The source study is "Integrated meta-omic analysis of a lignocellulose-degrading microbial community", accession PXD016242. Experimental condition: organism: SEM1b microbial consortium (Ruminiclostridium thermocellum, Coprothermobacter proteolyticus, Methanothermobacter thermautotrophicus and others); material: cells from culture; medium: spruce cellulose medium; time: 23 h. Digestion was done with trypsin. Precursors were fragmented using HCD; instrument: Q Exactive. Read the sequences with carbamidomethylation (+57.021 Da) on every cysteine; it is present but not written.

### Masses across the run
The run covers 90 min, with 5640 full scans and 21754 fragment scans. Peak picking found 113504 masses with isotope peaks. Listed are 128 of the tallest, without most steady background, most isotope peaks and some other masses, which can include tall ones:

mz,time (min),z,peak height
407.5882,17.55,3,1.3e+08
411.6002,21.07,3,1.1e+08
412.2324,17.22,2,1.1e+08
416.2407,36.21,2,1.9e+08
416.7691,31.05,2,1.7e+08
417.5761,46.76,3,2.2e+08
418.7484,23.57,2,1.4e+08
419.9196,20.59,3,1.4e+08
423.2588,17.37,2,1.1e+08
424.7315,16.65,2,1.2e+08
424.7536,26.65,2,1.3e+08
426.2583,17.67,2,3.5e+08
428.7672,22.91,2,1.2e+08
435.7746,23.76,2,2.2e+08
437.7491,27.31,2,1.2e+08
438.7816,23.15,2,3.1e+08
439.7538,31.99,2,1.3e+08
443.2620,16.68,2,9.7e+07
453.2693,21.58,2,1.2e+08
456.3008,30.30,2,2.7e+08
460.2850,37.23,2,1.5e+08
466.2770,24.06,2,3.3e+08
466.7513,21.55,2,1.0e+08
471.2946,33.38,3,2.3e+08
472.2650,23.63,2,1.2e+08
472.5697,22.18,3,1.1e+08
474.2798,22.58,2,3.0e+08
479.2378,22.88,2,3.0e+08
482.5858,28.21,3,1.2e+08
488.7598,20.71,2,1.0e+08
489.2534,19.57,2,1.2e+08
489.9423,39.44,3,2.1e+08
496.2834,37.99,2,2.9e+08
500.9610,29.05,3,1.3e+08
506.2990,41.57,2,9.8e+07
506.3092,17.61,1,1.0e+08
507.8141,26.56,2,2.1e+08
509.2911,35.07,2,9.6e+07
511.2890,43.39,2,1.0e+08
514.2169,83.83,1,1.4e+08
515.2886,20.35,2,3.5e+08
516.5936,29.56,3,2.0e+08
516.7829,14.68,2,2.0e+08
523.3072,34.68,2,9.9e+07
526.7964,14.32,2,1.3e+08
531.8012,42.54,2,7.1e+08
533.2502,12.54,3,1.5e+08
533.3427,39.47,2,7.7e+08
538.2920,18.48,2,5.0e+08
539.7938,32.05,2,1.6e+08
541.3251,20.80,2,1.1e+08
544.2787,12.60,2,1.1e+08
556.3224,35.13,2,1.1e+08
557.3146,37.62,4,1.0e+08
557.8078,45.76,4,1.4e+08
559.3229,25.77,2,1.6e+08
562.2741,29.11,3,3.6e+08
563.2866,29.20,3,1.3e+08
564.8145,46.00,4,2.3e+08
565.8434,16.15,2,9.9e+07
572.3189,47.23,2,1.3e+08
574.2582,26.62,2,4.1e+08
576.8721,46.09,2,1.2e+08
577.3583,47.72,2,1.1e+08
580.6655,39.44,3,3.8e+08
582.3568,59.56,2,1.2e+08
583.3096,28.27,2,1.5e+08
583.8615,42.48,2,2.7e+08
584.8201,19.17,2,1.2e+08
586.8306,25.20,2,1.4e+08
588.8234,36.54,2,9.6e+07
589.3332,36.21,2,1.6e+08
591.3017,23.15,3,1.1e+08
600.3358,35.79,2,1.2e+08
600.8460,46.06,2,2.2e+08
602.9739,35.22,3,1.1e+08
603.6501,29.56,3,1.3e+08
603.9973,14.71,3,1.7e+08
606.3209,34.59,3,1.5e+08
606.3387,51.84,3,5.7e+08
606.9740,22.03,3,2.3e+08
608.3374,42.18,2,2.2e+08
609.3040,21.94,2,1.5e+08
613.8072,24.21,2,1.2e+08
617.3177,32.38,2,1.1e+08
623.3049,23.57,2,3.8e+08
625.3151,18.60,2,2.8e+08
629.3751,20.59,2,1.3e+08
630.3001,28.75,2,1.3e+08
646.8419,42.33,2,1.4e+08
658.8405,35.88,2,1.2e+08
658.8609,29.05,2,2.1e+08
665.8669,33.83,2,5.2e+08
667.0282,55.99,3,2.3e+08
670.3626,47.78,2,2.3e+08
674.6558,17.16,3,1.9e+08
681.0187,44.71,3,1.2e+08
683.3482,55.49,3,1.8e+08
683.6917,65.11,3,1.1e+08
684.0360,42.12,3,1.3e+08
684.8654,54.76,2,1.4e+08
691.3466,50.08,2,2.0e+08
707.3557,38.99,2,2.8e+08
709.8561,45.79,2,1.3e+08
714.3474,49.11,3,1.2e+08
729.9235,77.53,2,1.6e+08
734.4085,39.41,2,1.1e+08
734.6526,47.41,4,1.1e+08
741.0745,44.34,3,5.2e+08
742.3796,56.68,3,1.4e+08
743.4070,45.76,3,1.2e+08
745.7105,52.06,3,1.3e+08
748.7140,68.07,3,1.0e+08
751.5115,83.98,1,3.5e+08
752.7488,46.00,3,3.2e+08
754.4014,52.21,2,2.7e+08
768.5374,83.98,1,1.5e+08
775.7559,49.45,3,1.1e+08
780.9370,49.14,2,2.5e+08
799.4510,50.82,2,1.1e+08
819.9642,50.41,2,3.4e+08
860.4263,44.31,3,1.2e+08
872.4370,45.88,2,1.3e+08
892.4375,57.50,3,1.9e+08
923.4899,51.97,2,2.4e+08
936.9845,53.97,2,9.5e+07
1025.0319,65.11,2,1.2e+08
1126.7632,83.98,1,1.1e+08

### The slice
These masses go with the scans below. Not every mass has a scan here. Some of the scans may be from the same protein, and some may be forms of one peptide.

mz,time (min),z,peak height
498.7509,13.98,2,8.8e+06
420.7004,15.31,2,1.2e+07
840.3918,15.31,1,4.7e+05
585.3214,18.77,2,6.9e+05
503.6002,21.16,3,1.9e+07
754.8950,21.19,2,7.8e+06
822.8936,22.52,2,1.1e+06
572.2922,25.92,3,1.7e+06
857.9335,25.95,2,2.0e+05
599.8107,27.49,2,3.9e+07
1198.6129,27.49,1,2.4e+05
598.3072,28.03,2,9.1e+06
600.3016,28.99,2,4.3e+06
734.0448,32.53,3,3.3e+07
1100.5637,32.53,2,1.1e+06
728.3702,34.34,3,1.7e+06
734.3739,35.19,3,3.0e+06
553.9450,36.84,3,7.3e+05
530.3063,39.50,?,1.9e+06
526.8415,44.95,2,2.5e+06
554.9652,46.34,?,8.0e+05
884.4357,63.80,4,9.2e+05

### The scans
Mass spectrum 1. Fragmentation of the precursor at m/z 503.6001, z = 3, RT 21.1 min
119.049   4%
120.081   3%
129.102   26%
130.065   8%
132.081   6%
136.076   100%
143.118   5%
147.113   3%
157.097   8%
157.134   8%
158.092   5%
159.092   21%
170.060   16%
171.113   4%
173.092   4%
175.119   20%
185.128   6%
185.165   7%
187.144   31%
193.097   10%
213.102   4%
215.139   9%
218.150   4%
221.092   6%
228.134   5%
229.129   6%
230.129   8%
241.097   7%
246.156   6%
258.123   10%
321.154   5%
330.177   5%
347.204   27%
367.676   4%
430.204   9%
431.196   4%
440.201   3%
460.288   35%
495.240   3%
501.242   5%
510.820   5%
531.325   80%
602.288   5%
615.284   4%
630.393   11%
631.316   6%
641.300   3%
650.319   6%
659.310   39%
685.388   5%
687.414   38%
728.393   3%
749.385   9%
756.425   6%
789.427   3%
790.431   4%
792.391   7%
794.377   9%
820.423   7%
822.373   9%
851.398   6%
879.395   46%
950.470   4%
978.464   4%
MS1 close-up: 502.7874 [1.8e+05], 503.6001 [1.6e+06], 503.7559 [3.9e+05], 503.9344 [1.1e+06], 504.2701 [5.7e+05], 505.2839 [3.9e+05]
Identified fragments:
mz,ion
175.119,y1+ +R
246.156,y2+ +A
347.204,y3+ +T
460.288,y4+ +L
531.325,y5+ +A
630.393,y6+ +V
687.414,y7+ +G
158.092,b3++ +GRT
430.204,b4+ +D
501.242,b5+ +A
602.288,b6+ +T
659.310,b7+ +G
822.373,b8+ +Y
879.395,b9+ +G
440.201,b9++
978.464,b10+ +V
229.129,y2-NH3+
330.177,y3-NH3+
641.300,b7-H2O+
321.154,b7-H2O++
431.196,b9-H2O++
631.316,a7+
794.377,a8+
851.398,a9+
950.470,a10+
129.102,GV-CO internal
143.118,VA-CO internal
157.097,GV internal
157.134,AL-CO internal
171.113,VA internal
173.092,AT internal
185.128,AL internal
187.144,LT-CO internal
193.097,GY-CO internal
215.139,LT internal
221.092,GY internal
228.134,GVA internal
136.076,immonium Y
Candidates:
* GRTDATGYGVALTAR (0.99)

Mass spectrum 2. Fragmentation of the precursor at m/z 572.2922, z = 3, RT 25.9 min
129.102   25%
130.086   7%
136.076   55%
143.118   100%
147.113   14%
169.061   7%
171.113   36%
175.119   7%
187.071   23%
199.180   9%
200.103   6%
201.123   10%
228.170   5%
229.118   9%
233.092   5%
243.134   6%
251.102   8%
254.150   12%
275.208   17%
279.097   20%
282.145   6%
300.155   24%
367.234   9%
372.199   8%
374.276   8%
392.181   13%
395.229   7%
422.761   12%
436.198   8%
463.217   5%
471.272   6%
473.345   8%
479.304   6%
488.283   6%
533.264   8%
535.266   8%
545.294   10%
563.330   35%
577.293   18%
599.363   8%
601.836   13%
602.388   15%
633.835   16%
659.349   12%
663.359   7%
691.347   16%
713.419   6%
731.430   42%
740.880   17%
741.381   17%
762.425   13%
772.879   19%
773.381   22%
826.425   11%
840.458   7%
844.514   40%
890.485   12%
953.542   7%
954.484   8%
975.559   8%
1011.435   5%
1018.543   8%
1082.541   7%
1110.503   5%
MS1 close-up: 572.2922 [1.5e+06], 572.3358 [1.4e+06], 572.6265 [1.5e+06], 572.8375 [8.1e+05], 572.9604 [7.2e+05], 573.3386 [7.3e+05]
Identified fragments:
mz,ion
175.119,y1+ +R
436.198,y3+ +NM[+15.9949]
535.266,y4+ +V
663.359,y5+ +K
826.425,y6+ +Y
954.484,y7+ +Q
1082.541,y8+ +Q
577.293,y9++ +A
633.835,y10++ +L
691.347,y11++ +D
772.879,y12++ +Y
171.113,b2+ +AV
372.199,y3-CH4SO+
599.363,y5-CH4SO+
762.425,y6-CH4SO+
890.485,y7-CH4SO+
1018.543,y8-CH4SO+
533.264,y8-NH3++
545.294,y9-CH4SO++
601.836,y10-CH4SO++
659.349,y11-CH4SO++
740.880,y12-CH4SO++
143.118,a2+
300.155,DLA internal
392.181,YDL internal
463.217,YDLA internal
136.076,immonium Y
741.381,y12-CH4SO++ isotope
773.381,y12++ isotope
Candidates:
* AVYDLAQQYKVNM[+15.9949]R (0.99)

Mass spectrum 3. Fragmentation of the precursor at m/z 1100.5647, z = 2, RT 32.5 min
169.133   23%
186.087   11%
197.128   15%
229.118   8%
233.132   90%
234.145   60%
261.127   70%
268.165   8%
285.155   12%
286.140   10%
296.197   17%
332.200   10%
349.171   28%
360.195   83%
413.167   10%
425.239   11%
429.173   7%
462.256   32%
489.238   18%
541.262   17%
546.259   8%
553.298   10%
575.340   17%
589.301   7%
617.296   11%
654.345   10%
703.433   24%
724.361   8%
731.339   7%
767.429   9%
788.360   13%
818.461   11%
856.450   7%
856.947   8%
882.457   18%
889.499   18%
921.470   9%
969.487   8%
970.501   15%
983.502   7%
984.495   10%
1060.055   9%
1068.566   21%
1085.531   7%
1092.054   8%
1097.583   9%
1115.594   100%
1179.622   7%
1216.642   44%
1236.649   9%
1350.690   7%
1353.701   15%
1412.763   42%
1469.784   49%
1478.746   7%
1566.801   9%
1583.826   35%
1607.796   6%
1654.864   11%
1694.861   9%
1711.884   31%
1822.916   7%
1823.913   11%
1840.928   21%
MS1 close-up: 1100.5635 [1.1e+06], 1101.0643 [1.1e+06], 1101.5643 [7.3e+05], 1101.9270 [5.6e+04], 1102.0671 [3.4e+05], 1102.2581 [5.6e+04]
Identified fragments:
mz,ion
234.145,y2+ +SK
349.171,y3+ +D
462.256,y4+ +L
575.340,y5+ +I
703.433,y6+ +K
818.461,y7+ +D
889.499,y8+ +A
1115.594,y10+ +PE
1216.642,y11+ +T
1412.763,y13+ +PV
1469.784,y14+ +G
1583.826,y15+ +N
1654.864,y16+ +A
1711.884,y17+ +G
856.450,y17++
1840.928,y18+ +E
970.501,y19++ +V
261.127,b2+ +M[+15.9949]I
360.195,b3+ +V
489.238,b4+ +E
546.259,b5+ +G
617.296,b6+ +A
731.339,b7+ +N
788.360,b8+ +G
1085.531,b11+ +PVT
1097.583,y10-H2O+
1566.801,y15-NH3+
1694.861,y17-NH3+
1822.916,y18-H2O+
1823.913,y18-NH3+
197.128,b2-CH4SO+
296.197,b3-CH4SO+
425.239,b4-CH4SO+
553.298,b6-CH4SO+
724.361,b8-CH4SO+
233.132,a2+
332.200,a3+
589.301,a6+
1068.566,parent-CH4SO++
1092.054,parent-NH3++
186.087,AN internal
229.118,VE internal
286.140,VEG internal
413.167,PEAD internal
541.262,PEADK internal
654.345,PEADKI internal
856.947,y17++ isotope
Candidates:
* M[+15.9949]IVEGANGPVTPEADKILDSK (0.99)

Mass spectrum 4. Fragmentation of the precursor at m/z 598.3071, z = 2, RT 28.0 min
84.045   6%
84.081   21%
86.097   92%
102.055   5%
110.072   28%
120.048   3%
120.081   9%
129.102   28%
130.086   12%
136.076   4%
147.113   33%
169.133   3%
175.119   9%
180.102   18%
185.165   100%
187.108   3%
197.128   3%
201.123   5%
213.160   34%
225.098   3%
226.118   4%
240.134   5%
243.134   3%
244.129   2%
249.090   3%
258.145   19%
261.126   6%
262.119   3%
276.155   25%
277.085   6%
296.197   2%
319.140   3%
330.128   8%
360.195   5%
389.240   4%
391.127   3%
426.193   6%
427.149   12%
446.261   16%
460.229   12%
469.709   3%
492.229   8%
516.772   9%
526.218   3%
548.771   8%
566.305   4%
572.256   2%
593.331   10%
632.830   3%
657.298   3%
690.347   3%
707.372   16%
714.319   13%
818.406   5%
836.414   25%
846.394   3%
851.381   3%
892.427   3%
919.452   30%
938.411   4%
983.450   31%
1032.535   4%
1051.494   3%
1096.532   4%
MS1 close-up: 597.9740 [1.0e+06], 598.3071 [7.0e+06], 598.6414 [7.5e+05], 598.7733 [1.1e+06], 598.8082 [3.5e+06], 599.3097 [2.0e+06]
Identified fragments: no ion series assigned
Candidates: no reliable match

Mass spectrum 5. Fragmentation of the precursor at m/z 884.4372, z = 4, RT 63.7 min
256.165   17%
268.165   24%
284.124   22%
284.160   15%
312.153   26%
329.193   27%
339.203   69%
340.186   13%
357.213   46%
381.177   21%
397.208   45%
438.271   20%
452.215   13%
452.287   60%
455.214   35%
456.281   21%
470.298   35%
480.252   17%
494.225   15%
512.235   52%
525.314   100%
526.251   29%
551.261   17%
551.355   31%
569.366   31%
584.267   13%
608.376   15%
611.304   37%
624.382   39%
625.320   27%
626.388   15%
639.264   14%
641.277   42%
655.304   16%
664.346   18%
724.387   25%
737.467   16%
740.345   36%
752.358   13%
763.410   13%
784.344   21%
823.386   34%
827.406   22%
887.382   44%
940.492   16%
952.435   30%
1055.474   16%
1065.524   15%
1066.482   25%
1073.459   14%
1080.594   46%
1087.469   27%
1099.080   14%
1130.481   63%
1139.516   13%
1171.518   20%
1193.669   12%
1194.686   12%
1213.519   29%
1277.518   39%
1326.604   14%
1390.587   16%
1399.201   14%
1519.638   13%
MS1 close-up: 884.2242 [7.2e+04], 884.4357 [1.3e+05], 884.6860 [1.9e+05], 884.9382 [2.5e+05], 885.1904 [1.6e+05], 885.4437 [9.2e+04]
Identified fragments:
mz,ion
397.208,y3+ +YSK
526.251,y4+ +E
641.277,y5+ +D
740.345,y6+ +V
887.382,y7+ +M[+15.9949]
1073.459,y8+ +W
256.165,b3+ +AIA
357.213,b4+ +T
470.298,b5+ +I
569.366,b6+ +V
626.388,b7+ +G
1080.594,b11+
1193.669,b12+ +I
823.386,y7-CH4SO+
339.203,b4-H2O+
452.287,b5-H2O+
551.355,b6-H2O+
608.376,b7-H2O+
284.124,GPE internal
312.153,PDV internal
340.186,PEL internal
381.177,PAPD internal
455.214,PELD internal
Candidates:
* AIATIVGPELDIPAPDVGTN[+0.9840]AEIMAWM[+15.9949]VDEYSK with an M+1 precursor (0.45)
* AIATIVGPELDIPAPDVGTNAEIMAWM[+15.9949]VDEYSK with an M+2 precursor (0.45)

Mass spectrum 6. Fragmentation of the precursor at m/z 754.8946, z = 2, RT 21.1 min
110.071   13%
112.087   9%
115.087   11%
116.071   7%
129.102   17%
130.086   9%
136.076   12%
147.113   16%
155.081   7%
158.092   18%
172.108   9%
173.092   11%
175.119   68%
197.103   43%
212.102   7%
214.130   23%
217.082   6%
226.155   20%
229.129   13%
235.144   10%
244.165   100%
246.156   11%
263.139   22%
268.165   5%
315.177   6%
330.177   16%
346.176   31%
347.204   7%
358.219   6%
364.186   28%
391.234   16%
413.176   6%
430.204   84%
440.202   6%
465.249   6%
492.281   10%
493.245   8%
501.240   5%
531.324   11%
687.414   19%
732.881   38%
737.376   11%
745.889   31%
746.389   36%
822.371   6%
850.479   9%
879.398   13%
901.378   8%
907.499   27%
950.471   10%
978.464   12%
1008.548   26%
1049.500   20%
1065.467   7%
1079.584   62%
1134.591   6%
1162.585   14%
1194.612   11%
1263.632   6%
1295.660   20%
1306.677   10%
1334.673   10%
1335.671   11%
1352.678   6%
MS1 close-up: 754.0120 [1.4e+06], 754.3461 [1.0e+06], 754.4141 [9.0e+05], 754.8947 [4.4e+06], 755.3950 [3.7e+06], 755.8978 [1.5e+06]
The same neutral mass as scan 1, in a different charge state and at about the same time. Shared peaks include scan 1's b9+, b9++, b10+, y1+, y2+, y3+, y5+ and y7+.
Identified fragments:
mz,ion
175.119,y1+ +R
246.156,y2+ +A
347.204,y3+ +T
531.324,y5+ +AL
687.414,y7+ +GV
850.479,y8+ +Y
907.499,y9+ +G
1008.548,y10+ +T
1079.584,y11+ +A
1194.612,y12+ +D
1295.660,y13+ +T
214.130,b2+ +GR
315.177,b3+ +T
430.204,b4+ +D
501.240,b5+ +A
822.371,b8+ +TGY
879.398,b9+ +G
440.202,b9++
978.464,b10+ +V
1049.500,b11+ +A
1162.585,b12+ +L
1263.632,b13+ +T
1334.673,b14+ +A
158.092,y1-NH3+
229.129,y2-NH3+
330.177,y3-NH3+
197.103,b2-NH3+
413.176,b4-NH3+
950.471,a10+
1134.591,a12+
1306.677,a14+
745.889,parent-H2O++
155.081,AT-H2O internal
173.092,AT internal
217.082,TD internal
112.087,immonium R-NH3
136.076,immonium Y
746.389,parent-H2O++ isotope
1335.671,b14+ isotope
Candidates:
* GRTDATGYGVALTAR (0.99)

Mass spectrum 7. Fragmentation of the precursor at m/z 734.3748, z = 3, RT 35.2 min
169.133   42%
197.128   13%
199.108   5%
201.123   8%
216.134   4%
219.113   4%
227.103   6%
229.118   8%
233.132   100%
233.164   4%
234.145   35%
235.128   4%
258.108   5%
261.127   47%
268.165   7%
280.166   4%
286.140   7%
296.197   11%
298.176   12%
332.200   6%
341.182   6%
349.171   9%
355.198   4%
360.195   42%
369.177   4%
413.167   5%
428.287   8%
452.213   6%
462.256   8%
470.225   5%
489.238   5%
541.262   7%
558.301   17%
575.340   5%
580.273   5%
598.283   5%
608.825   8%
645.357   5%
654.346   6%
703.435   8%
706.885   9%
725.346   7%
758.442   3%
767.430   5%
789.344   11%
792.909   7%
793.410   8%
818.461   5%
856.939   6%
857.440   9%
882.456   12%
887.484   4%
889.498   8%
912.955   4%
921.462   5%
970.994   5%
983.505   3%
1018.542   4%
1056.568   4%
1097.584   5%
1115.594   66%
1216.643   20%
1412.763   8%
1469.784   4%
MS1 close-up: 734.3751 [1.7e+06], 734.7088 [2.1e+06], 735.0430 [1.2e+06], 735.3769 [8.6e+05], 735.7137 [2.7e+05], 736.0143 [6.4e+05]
Against scan 3, this peptide measures about 0.99 Da heavier. Recurring here: that scan's y5+, y6+, y7+, y8+, y10+, y11+, y13+ and y14+. Shifted by that mass, divided by the ion's charge: that scan's b8+ to 789.344, y17++ to 856.939, y19++ to 970.994.
Identified fragments:
mz,ion
234.145,y2+ +SK
349.171,y3+ +D
462.256,y4+ +L
575.340,y5+ +I
703.435,y6+ +K
818.461,y7+ +D
889.498,y8+ +A
1018.542,y9+ +E
1115.594,y10+ +P
558.301,y10++
1216.643,y11+ +T
608.825,y11++
1412.763,y13+ +PV
706.885,y13++
1469.784,y14+ +G
792.909,y15++ +N[+0.9840]
856.939,y17++ +GA
921.462,y18++ +E
970.994,y19++ +V
261.127,b2+ +M[+15.9949]I
360.195,b3+ +V
489.238,b4+ +E
789.344,b8+
216.134,y2-H2O+
1097.584,y10-H2O+
912.955,y18-NH3++
197.128,b2-CH4SO+
296.197,b3-CH4SO+
725.346,b8-CH4SO+
233.132,a2+
332.200,a3+
199.108,TP internal
201.123,VT internal
227.103,PE internal
229.118,VE internal
258.108,EGA internal
280.166,PVT-H2O internal
286.140,VEG internal
298.176,PVT internal
355.198,GPVT internal
369.177,N[+0.9840]GPV internal
413.167,PEAD internal
541.262,PEADK internal
654.346,PEADKI internal
793.410,y15++ isotope
857.440,y17++ isotope
Candidates:
* M[+15.9949]IVEGAN[+0.9840]GPVTPEADKILDSK (0.98)

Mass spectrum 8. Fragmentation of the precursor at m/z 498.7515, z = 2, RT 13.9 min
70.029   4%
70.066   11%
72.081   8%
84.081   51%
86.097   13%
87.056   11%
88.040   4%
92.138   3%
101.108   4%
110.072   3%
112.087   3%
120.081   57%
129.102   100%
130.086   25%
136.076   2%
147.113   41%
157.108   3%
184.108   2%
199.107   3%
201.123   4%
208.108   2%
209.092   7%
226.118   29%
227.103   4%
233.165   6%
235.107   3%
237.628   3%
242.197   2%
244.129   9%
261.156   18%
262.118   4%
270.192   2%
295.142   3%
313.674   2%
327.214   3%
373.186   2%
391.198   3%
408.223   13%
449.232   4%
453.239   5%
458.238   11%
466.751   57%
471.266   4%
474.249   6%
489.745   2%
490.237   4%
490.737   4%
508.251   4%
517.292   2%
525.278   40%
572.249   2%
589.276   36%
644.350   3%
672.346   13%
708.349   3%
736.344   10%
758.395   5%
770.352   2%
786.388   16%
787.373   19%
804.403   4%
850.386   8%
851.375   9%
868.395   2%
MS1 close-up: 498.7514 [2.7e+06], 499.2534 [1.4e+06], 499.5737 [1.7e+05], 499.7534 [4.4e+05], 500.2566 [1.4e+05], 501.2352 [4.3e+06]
Identified fragments:
mz,ion
147.113,y1+ +K
261.156,y2+ +N
408.223,y3+ +F
270.192,b2+ +RL
327.214,b3+ +G
474.249,b4+ +M[+15.9949]
237.628,b4++
589.276,b5+ +D
295.142,b5++
736.344,b6+ +F
850.386,b7+ +N
129.102,y1-H2O+
130.086,y1-NH3+
244.129,y2-NH3+
391.198,y3-NH3+
525.278,b5-CH4SO+
572.249,b5-NH3+
672.346,b6-CH4SO+
786.388,b7-CH4SO+
242.197,a2+
708.349,a6+
466.751,parent-CH4SO++
489.745,parent-H2O++
490.237,parent-NH3++
84.081,immonium K-NH3
86.097,immonium L/I
87.056,immonium N
88.040,immonium D
101.108,immonium K
112.087,immonium R-NH3
120.081,immonium F
490.737,parent-NH3++ isotope
Candidates:
* RLGM[+15.9949]DFNK (0.99)

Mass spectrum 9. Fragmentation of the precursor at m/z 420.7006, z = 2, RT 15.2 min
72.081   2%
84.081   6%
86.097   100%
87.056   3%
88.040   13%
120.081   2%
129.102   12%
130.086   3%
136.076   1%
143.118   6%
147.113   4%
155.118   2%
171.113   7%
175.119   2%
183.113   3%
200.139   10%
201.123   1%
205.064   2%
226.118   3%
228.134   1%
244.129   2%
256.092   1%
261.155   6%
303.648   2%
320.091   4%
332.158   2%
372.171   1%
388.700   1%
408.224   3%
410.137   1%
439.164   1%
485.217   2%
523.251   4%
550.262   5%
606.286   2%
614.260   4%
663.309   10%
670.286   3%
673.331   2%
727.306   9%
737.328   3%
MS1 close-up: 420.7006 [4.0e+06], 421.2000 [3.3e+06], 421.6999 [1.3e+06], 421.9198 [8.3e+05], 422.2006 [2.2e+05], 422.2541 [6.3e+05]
Compared with scan 8, this peptide measures about 156.10 Da lighter. The peaks in common include that scan's y1+, y2+ and y3+. Moved by the same mass: that scan's b3+ to 171.113 (b2+ here).
Identified fragments:
mz,ion
147.113,y1+ +K
261.155,y2+ +N
408.224,y3+ +F
523.251,y4+ +D
670.286,y5+ +M[+15.9949]
727.306,y6+ +G
171.113,b2+ +LG
129.102,y1-H2O+
130.086,y1-NH3+
244.129,y2-NH3+
606.286,y5-CH4SO+
663.309,y6-CH4SO+
143.118,a2+
388.700,parent-CH4SO++
205.064,GM[+15.9949] internal
320.091,GM[+15.9949]D internal
410.137,M[+15.9949]DF internal
84.081,immonium K-NH3
86.097,immonium L/I
87.056,immonium N
88.040,immonium D
120.081,immonium F
Candidates:
* LGM[+15.9949]DFNK (0.99)

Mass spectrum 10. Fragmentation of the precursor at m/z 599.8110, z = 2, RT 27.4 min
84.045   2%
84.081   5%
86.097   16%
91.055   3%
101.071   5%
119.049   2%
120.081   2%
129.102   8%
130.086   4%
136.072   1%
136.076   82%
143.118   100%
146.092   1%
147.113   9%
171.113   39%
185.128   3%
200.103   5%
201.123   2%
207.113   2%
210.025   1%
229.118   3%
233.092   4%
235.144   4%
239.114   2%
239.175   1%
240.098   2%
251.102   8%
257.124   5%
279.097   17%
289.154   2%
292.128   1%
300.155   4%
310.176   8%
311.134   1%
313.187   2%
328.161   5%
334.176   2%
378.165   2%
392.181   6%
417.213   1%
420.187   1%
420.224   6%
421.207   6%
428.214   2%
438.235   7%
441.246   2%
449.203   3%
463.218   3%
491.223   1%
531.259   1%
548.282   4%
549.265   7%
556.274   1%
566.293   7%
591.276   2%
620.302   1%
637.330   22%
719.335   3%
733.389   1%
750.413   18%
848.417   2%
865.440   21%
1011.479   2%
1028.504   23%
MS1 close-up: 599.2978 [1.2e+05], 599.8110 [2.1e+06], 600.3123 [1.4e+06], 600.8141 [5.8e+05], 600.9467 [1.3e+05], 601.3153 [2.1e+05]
Relative to scan 2, this peptide measures about 516.25 Da lighter. The peaks in common include that scan's b2+. Shifted by that mass: scan 2's y5+ to 147.113 (y1+ here), y6+ to 310.176 (y2+ here), y7+ to 438.235 (y3+ here), y8+ to 566.293 (y4+ here).
Identified fragments:
mz,ion
147.113,y1+ +K
310.176,y2+ +Y
438.235,y3+ +Q
566.293,y4+ +Q
637.330,y5+ +A
750.413,y6+ +L
865.440,y7+ +D
1028.504,y8+ +Y
171.113,b2+ +AV
334.176,b3+ +Y
449.203,b4+ +D
129.102,y1-H2O+
130.086,y1-NH3+
420.224,y3-H2O+
421.207,y3-NH3+
548.282,y4-H2O+
549.265,y4-NH3+
620.302,y5-NH3+
733.389,y6-NH3+
848.417,y7-NH3+
1011.479,y8-NH3+
143.118,a2+
185.128,LA internal
200.103,AQ internal
201.123,DL-CO internal
229.118,DL internal
251.102,YD-CO internal
257.124,QQ internal
279.097,YD internal
292.128,QY internal
300.155,DLA internal
313.187,LAQ internal
328.161,AQQ internal
378.165,VYD internal
392.181,YDL internal
420.187,QQY internal
428.214,DLAQ internal
441.246,LAQQ internal
463.218,YDLA internal
491.223,AQQY internal
84.045,immonium Q-NH3
84.081,immonium K-NH3
86.097,immonium L/I
101.071,immonium Q
136.076,immonium Y
Candidates:
* AVYDLAQQYK (0.99)

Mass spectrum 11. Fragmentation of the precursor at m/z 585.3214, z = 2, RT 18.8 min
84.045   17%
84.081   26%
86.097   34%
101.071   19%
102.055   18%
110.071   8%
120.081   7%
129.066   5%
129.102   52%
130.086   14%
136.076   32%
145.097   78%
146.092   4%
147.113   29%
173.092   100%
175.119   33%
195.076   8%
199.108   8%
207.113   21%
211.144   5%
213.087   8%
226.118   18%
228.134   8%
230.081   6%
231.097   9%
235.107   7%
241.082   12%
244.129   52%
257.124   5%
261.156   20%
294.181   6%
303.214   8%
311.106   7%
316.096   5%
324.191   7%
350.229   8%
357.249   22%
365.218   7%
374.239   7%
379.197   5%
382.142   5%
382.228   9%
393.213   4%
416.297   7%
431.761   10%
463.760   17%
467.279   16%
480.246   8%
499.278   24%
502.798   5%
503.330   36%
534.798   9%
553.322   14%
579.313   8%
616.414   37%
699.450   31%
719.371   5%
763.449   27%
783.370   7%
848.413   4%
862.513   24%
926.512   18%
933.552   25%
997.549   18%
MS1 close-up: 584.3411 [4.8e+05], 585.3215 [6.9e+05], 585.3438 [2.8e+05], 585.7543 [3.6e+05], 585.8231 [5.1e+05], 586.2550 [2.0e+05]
Identified fragments:
mz,ion
175.119,y1+ +R
303.214,y2+ +K
416.297,y3+ +I
503.330,y4+ +S
616.414,y5+ +I
763.449,y6+ +M[+15.9949]
382.228,y6++
926.512,y7+ +Y
463.760,y7++
997.549,y8+ +A
499.278,y8++
534.798,y9++ +A
173.092,b2+ +TA
244.129,b3+ +A
699.450,y6-CH4SO+
350.229,y6-CH4SO++
862.513,y7-CH4SO+
431.761,y7-CH4SO++
933.552,y8-CH4SO+
467.279,y8-CH4SO++
502.798,y9-CH4SO++
226.118,b3-H2O+
145.097,a2+
553.322,parent-CH4SO++
207.113,AY-CO internal
235.107,AY internal
311.106,YM[+15.9949] internal
382.142,AYM[+15.9949] internal
84.081,immonium K-NH3
86.097,immonium L/I
136.076,immonium Y
Candidates:
* TAAYM[+15.9949]ISIKR (0.99)

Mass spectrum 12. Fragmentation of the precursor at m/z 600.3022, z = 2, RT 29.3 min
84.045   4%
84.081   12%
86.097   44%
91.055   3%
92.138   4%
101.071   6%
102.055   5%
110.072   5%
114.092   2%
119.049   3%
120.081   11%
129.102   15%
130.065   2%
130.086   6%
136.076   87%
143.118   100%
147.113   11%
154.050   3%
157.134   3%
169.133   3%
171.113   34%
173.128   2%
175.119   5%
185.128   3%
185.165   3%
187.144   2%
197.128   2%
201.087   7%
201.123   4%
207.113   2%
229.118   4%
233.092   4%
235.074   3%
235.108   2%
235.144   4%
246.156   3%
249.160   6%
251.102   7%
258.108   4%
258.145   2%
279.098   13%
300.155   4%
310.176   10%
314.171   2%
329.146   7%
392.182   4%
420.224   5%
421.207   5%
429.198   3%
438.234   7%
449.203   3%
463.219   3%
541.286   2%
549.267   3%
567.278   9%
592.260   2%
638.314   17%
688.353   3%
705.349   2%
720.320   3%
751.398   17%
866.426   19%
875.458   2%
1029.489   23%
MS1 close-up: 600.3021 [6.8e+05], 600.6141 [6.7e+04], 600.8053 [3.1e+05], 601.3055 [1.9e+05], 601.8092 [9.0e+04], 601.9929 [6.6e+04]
Against scan 10, the neutral mass is about 0.98 Da heavier. Recurring here: scan 10's b2+, b4+, y1+, y2+ and y3+. Moved by the same mass: scan 10's y4+ to 567.278, y5+ to 638.314, y6+ to 751.398, y7+ to 866.426, y8+ to 1029.489.
Identified fragments:
mz,ion
147.113,y1+ +K
310.176,y2+ +Y
438.234,y3+ +Q
567.278,y4+ +Q[+0.9840]
638.314,y5+ +A
751.398,y6+ +L
866.426,y7+ +D
1029.489,y8+ +Y
171.113,b2+ +AV
449.203,b4+ +YD
129.102,y1-H2O+
130.086,y1-NH3+
420.224,y3-H2O+
421.207,y3-NH3+
549.267,y4-H2O+
143.118,a2+
157.134,LA-CO internal
185.128,LA internal
201.087,AQ[+0.9840] internal
201.123,DL-CO internal
229.118,DL internal
251.102,YD-CO internal
258.108,Q[+0.9840]Q internal
279.098,YD internal
300.155,DLA internal
314.171,LAQ[+0.9840] internal
329.146,AQ[+0.9840]Q internal
392.182,YDL internal
429.198,DLAQ[+0.9840] internal
463.219,YDLA internal
84.045,immonium Q-NH3
84.081,immonium K-NH3
86.097,immonium L/I
101.071,immonium Q
136.076,immonium Y
Candidates:
* AVYDLAQ[+0.9840]QYK (0.99)

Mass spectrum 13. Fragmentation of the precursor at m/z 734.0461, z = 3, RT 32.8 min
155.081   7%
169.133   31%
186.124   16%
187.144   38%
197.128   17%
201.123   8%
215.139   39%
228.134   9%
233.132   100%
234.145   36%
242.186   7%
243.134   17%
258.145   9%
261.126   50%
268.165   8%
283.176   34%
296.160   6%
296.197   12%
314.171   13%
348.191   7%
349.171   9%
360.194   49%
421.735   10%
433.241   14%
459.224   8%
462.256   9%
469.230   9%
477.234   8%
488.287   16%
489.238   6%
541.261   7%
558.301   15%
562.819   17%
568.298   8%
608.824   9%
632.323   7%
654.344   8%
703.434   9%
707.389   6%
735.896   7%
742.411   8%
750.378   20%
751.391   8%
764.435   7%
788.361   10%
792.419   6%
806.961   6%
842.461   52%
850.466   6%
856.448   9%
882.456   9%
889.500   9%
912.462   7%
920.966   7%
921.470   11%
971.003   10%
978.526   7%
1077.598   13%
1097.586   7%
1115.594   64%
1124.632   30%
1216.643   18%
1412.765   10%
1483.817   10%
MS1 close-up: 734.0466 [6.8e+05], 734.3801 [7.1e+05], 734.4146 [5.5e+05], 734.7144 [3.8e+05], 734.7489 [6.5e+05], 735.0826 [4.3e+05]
Same neutral mass as scan 3, at another charge and at about the same time. Recurring here: that scan's y3+, y4+, y6+, y8+, y10+, y11+, y13+ and y17++.
Identified fragments:
mz,ion
234.145,y2+ +SK
349.171,y3+ +D
462.256,y4+ +L
703.434,y6+ +KI
889.500,y8+ +AD
1115.594,y10+ +PE
558.301,y10++
1216.643,y11+ +T
608.824,y11++
1412.765,y13+ +PV
792.419,y15++ +NG
856.448,y17++ +GA
920.966,y18++ +E
261.126,b2+ +M[+15.9949]I
360.194,b3+ +V
489.238,b4+ +E
788.361,b8+
1097.586,y10-H2O+
912.462,y18-NH3++
197.128,b2-CH4SO+
296.197,b3-CH4SO+
233.132,a2+
155.081,GP internal
201.123,VT internal
242.186,KI internal
541.261,PEADK internal
654.344,PEADKI internal
921.470,y18++ isotope
Candidates:
* M[+15.9949]IVEGANGPVTPEADKILDSK (0.99)

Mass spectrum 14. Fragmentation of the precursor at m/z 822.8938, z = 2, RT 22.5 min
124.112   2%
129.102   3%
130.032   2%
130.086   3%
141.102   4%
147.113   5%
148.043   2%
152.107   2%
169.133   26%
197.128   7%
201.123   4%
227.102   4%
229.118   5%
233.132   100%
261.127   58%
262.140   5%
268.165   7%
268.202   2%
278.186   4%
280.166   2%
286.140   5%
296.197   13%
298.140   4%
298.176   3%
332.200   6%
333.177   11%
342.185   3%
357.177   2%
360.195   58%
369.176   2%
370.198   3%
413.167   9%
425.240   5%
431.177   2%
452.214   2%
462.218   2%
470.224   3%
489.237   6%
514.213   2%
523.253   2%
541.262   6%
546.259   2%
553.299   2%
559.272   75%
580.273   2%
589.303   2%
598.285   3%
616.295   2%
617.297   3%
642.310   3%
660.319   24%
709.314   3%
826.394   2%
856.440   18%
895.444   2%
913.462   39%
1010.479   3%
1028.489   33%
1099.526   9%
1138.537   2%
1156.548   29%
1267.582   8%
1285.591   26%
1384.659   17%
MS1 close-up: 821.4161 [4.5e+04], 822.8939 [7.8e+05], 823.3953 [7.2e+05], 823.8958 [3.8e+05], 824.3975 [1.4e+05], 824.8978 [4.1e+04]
Relative to scan 7, this peptide measures about 556.33 Da lighter. Recurring here: that scan's b2+, b3+ and b4+. Shifted by that mass: scan 7's y8+ to 333.177 (y3+ here), y9+ to 462.218 (y4+ here), y10+ to 559.272 (y5+ here), y11+ to 660.319 (y6+ here), y13+ to 856.440 (y8+ here).
Identified fragments:
mz,ion
147.113,y1+ +K
262.140,y2+ +D
333.177,y3+ +A
462.218,y4+ +E
559.272,y5+ +P
660.319,y6+ +T
856.440,y8+ +PV
913.462,y9+ +G
1028.489,y10+ +N[+0.9840]
1099.526,y11+ +A
1156.548,y12+ +G
1285.591,y13+ +E
1384.659,y14+ +V
261.127,b2+ +M[+15.9949]I
360.195,b3+ +V
489.237,b4+ +E
546.259,b5+ +G
617.297,b6+ +A
129.102,y1-H2O+
130.086,y1-NH3+
541.262,y5-H2O+
642.310,y6-H2O+
895.444,y9-H2O+
1010.479,y10-H2O+
1138.537,y12-H2O+
1267.582,y13-H2O+
197.128,b2-CH4SO+
296.197,b3-CH4SO+
342.185,b3-H2O+
425.240,b4-CH4SO+
553.299,b6-CH4SO+
233.132,a2+
332.200,a3+
589.303,a6+
201.123,VT internal
227.102,PE internal
229.118,VE internal
280.166,PVT-H2O internal
286.140,VEG internal
298.140,PEA internal
298.176,PVT internal
357.177,VEGA internal
369.176,N[+0.9840]GPV internal
413.167,PEAD internal
Candidates:
* M[+15.9949]IVEGAN[+0.9840]GPVTPEADK (0.99)

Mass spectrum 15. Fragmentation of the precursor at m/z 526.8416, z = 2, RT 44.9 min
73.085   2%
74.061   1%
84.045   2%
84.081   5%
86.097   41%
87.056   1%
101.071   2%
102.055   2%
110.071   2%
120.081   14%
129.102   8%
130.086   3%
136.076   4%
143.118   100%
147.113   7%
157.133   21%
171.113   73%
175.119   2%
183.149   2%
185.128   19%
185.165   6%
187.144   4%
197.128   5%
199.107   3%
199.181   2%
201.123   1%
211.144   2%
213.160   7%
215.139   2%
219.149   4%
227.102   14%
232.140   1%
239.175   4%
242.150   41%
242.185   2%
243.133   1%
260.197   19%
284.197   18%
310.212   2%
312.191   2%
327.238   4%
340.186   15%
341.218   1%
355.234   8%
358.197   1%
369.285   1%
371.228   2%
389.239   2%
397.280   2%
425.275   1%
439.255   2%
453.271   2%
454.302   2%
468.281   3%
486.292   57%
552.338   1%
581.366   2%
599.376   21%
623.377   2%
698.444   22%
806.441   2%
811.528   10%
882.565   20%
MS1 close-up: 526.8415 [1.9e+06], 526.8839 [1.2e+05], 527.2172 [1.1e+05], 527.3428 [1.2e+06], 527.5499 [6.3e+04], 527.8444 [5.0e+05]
Identified fragments:
mz,ion
147.113,y1+ +K
260.197,y2+ +L
389.239,y3+ +E
486.292,y4+ +P
599.376,y5+ +I
698.444,y6+ +V
811.528,y7+ +L
882.565,y8+ +A
171.113,b2+ +AV
242.150,b3+ +A
355.234,b4+ +L
454.302,b5+ +V
129.102,y1-H2O+
130.086,y1-NH3+
242.185,y2-H2O+
371.228,y3-H2O+
468.281,y4-H2O+
581.366,y5-H2O+
143.118,a2+
327.238,a4+
157.133,AL-CO internal
183.149,IP-CO internal
185.128,AL internal
185.165,LV-CO internal
199.107,PE-CO internal
211.144,IP internal
213.160,LV internal
215.139,EL-CO internal
227.102,PE internal
243.133,EL internal
284.197,VAL internal
310.212,VIP internal
340.186,IPE internal
397.280,ALVI internal
439.255,VIPE internal
453.271,IPEL internal
84.045,immonium E-H2O
84.081,immonium K-NH3
86.097,immonium L/I
102.055,immonium E
Candidates:
* AVALVIPELK (0.98)

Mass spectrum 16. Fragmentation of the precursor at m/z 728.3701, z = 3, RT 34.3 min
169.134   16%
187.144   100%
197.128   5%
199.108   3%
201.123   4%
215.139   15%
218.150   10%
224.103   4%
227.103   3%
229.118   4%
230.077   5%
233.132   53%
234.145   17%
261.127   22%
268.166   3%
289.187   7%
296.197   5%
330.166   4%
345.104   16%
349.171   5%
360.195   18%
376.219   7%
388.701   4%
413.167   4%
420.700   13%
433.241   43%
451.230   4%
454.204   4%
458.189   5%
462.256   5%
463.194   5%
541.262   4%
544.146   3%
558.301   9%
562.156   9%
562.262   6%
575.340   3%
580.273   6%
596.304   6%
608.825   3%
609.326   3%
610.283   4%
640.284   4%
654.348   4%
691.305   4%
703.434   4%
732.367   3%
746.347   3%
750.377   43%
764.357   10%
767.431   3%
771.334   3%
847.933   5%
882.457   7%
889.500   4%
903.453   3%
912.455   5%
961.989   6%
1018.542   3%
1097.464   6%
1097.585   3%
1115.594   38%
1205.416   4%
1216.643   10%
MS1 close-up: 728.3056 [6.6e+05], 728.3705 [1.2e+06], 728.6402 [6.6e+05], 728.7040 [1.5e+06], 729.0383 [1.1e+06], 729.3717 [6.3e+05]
Compared with scan 3, the neutral mass is about 17.03 Da lighter. The peaks in common include scan 3's y2+, y3+, y4+, y5+, y6+, y8+, y10+ and y11+. Shifted by that mass, divided by the ion's charge: scan 3's b8+ to 771.334, y17++ to 847.933, y19++ to 961.989.
Identified fragments:
mz,ion
234.145,y2+ +SK
349.171,y3+ +D
462.256,y4+ +L
575.340,y5+ +I
703.434,y6+ +K
889.500,y8+ +AD
1018.542,y9+ +E
1115.594,y10+ +P
558.301,y10++
1216.643,y11+ +T
608.825,y11++
847.933,y17++
912.455,y18++ +E
961.989,y19++ +V
261.127,b2+ +M[+15.9949]I
360.195,b3+ +V
771.334,b8+
1097.585,y10-H2O+
903.453,y18-H2O++
197.128,b2-CH4SO+
296.197,b3-CH4SO+
233.132,a2+
413.167,PEAD internal
541.262,PEADK internal
654.348,PEADKI internal
609.326,y11++ isotope
Candidates:
* M[+15.9949]IVEGAN[-17.0265]GPVTPEADKILDSK (0.70)

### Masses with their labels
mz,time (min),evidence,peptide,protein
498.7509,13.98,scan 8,RLGM[+15.9949]DFNK,Glutamate dehydrogenase (B5Y6Y1)
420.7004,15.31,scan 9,LGM[+15.9949]DFNK,Glutamate dehydrogenase (B5Y6Y1)
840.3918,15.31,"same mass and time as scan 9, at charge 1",LGM[+15.9949]DFNK,Glutamate dehydrogenase (B5Y6Y1)
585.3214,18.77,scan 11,TAAYM[+15.9949]ISIKR,Glutamate dehydrogenase (B5Y6Y1)
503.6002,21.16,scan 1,GRTDATGYGVALTAR,Glutamate dehydrogenase (B5Y6Y1)
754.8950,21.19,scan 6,GRTDATGYGVALTAR,Glutamate dehydrogenase (B5Y6Y1)
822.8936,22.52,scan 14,M[+15.9949]IVEGAN[+0.9840]GPVTPEADK,Glutamate dehydrogenase (B5Y6Y1)
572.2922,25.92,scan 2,AVYDLAQQYKVNM[+15.9949]R,Glutamate dehydrogenase (B5Y6Y1)
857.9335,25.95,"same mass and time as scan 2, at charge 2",AVYDLAQQYKVNM[+15.9949]R,Glutamate dehydrogenase (B5Y6Y1)
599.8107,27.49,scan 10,AVYDLAQQYK,Glutamate dehydrogenase (B5Y6Y1)
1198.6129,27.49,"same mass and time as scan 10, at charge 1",AVYDLAQQYK,Glutamate dehydrogenase (B5Y6Y1)
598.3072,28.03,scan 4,not assigned,-
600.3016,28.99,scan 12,AVYDLAQ[+0.9840]QYK,Glutamate dehydrogenase (B5Y6Y1)
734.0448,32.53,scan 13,M[+15.9949]IVEGANGPVTPEADKILDSK,Glutamate dehydrogenase (B5Y6Y1)
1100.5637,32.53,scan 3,M[+15.9949]IVEGANGPVTPEADKILDSK,Glutamate dehydrogenase (B5Y6Y1)
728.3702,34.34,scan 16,M[+15.9949]IVEGAN[-17.0265]GPVTPEADKILDSK (uncertain),"Glutamate dehydrogenase (B5Y6Y1), if the peptide is right"
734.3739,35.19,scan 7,M[+15.9949]IVEGAN[+0.9840]GPVTPEADKILDSK,Glutamate dehydrogenase (B5Y6Y1)
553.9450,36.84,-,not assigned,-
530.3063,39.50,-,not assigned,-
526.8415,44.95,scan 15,AVALVIPELK,gapA
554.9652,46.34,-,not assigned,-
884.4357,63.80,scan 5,AIATIVGPELDIPAPDVGTN[+0.9840]AEIMAWM[+15.9949]VDEYSK with an M+1 precursor (uncertain),Glutamate dehydrogenase (B5Y6Y1)

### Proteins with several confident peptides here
- Scans 1, 2, 3, 5, 6, 7, 8, 9, 10, 11, 12, 13 and 14: 9 peptides of Glutamate dehydrogenase (COPRO5265_0158, B5Y6Y1, Coprothermobacter proteolyticus). These scans cover residues 132-164, 186-200, 205-212, 312-332 and 382-405 of its 416 residues. Scan 16 may belong here too.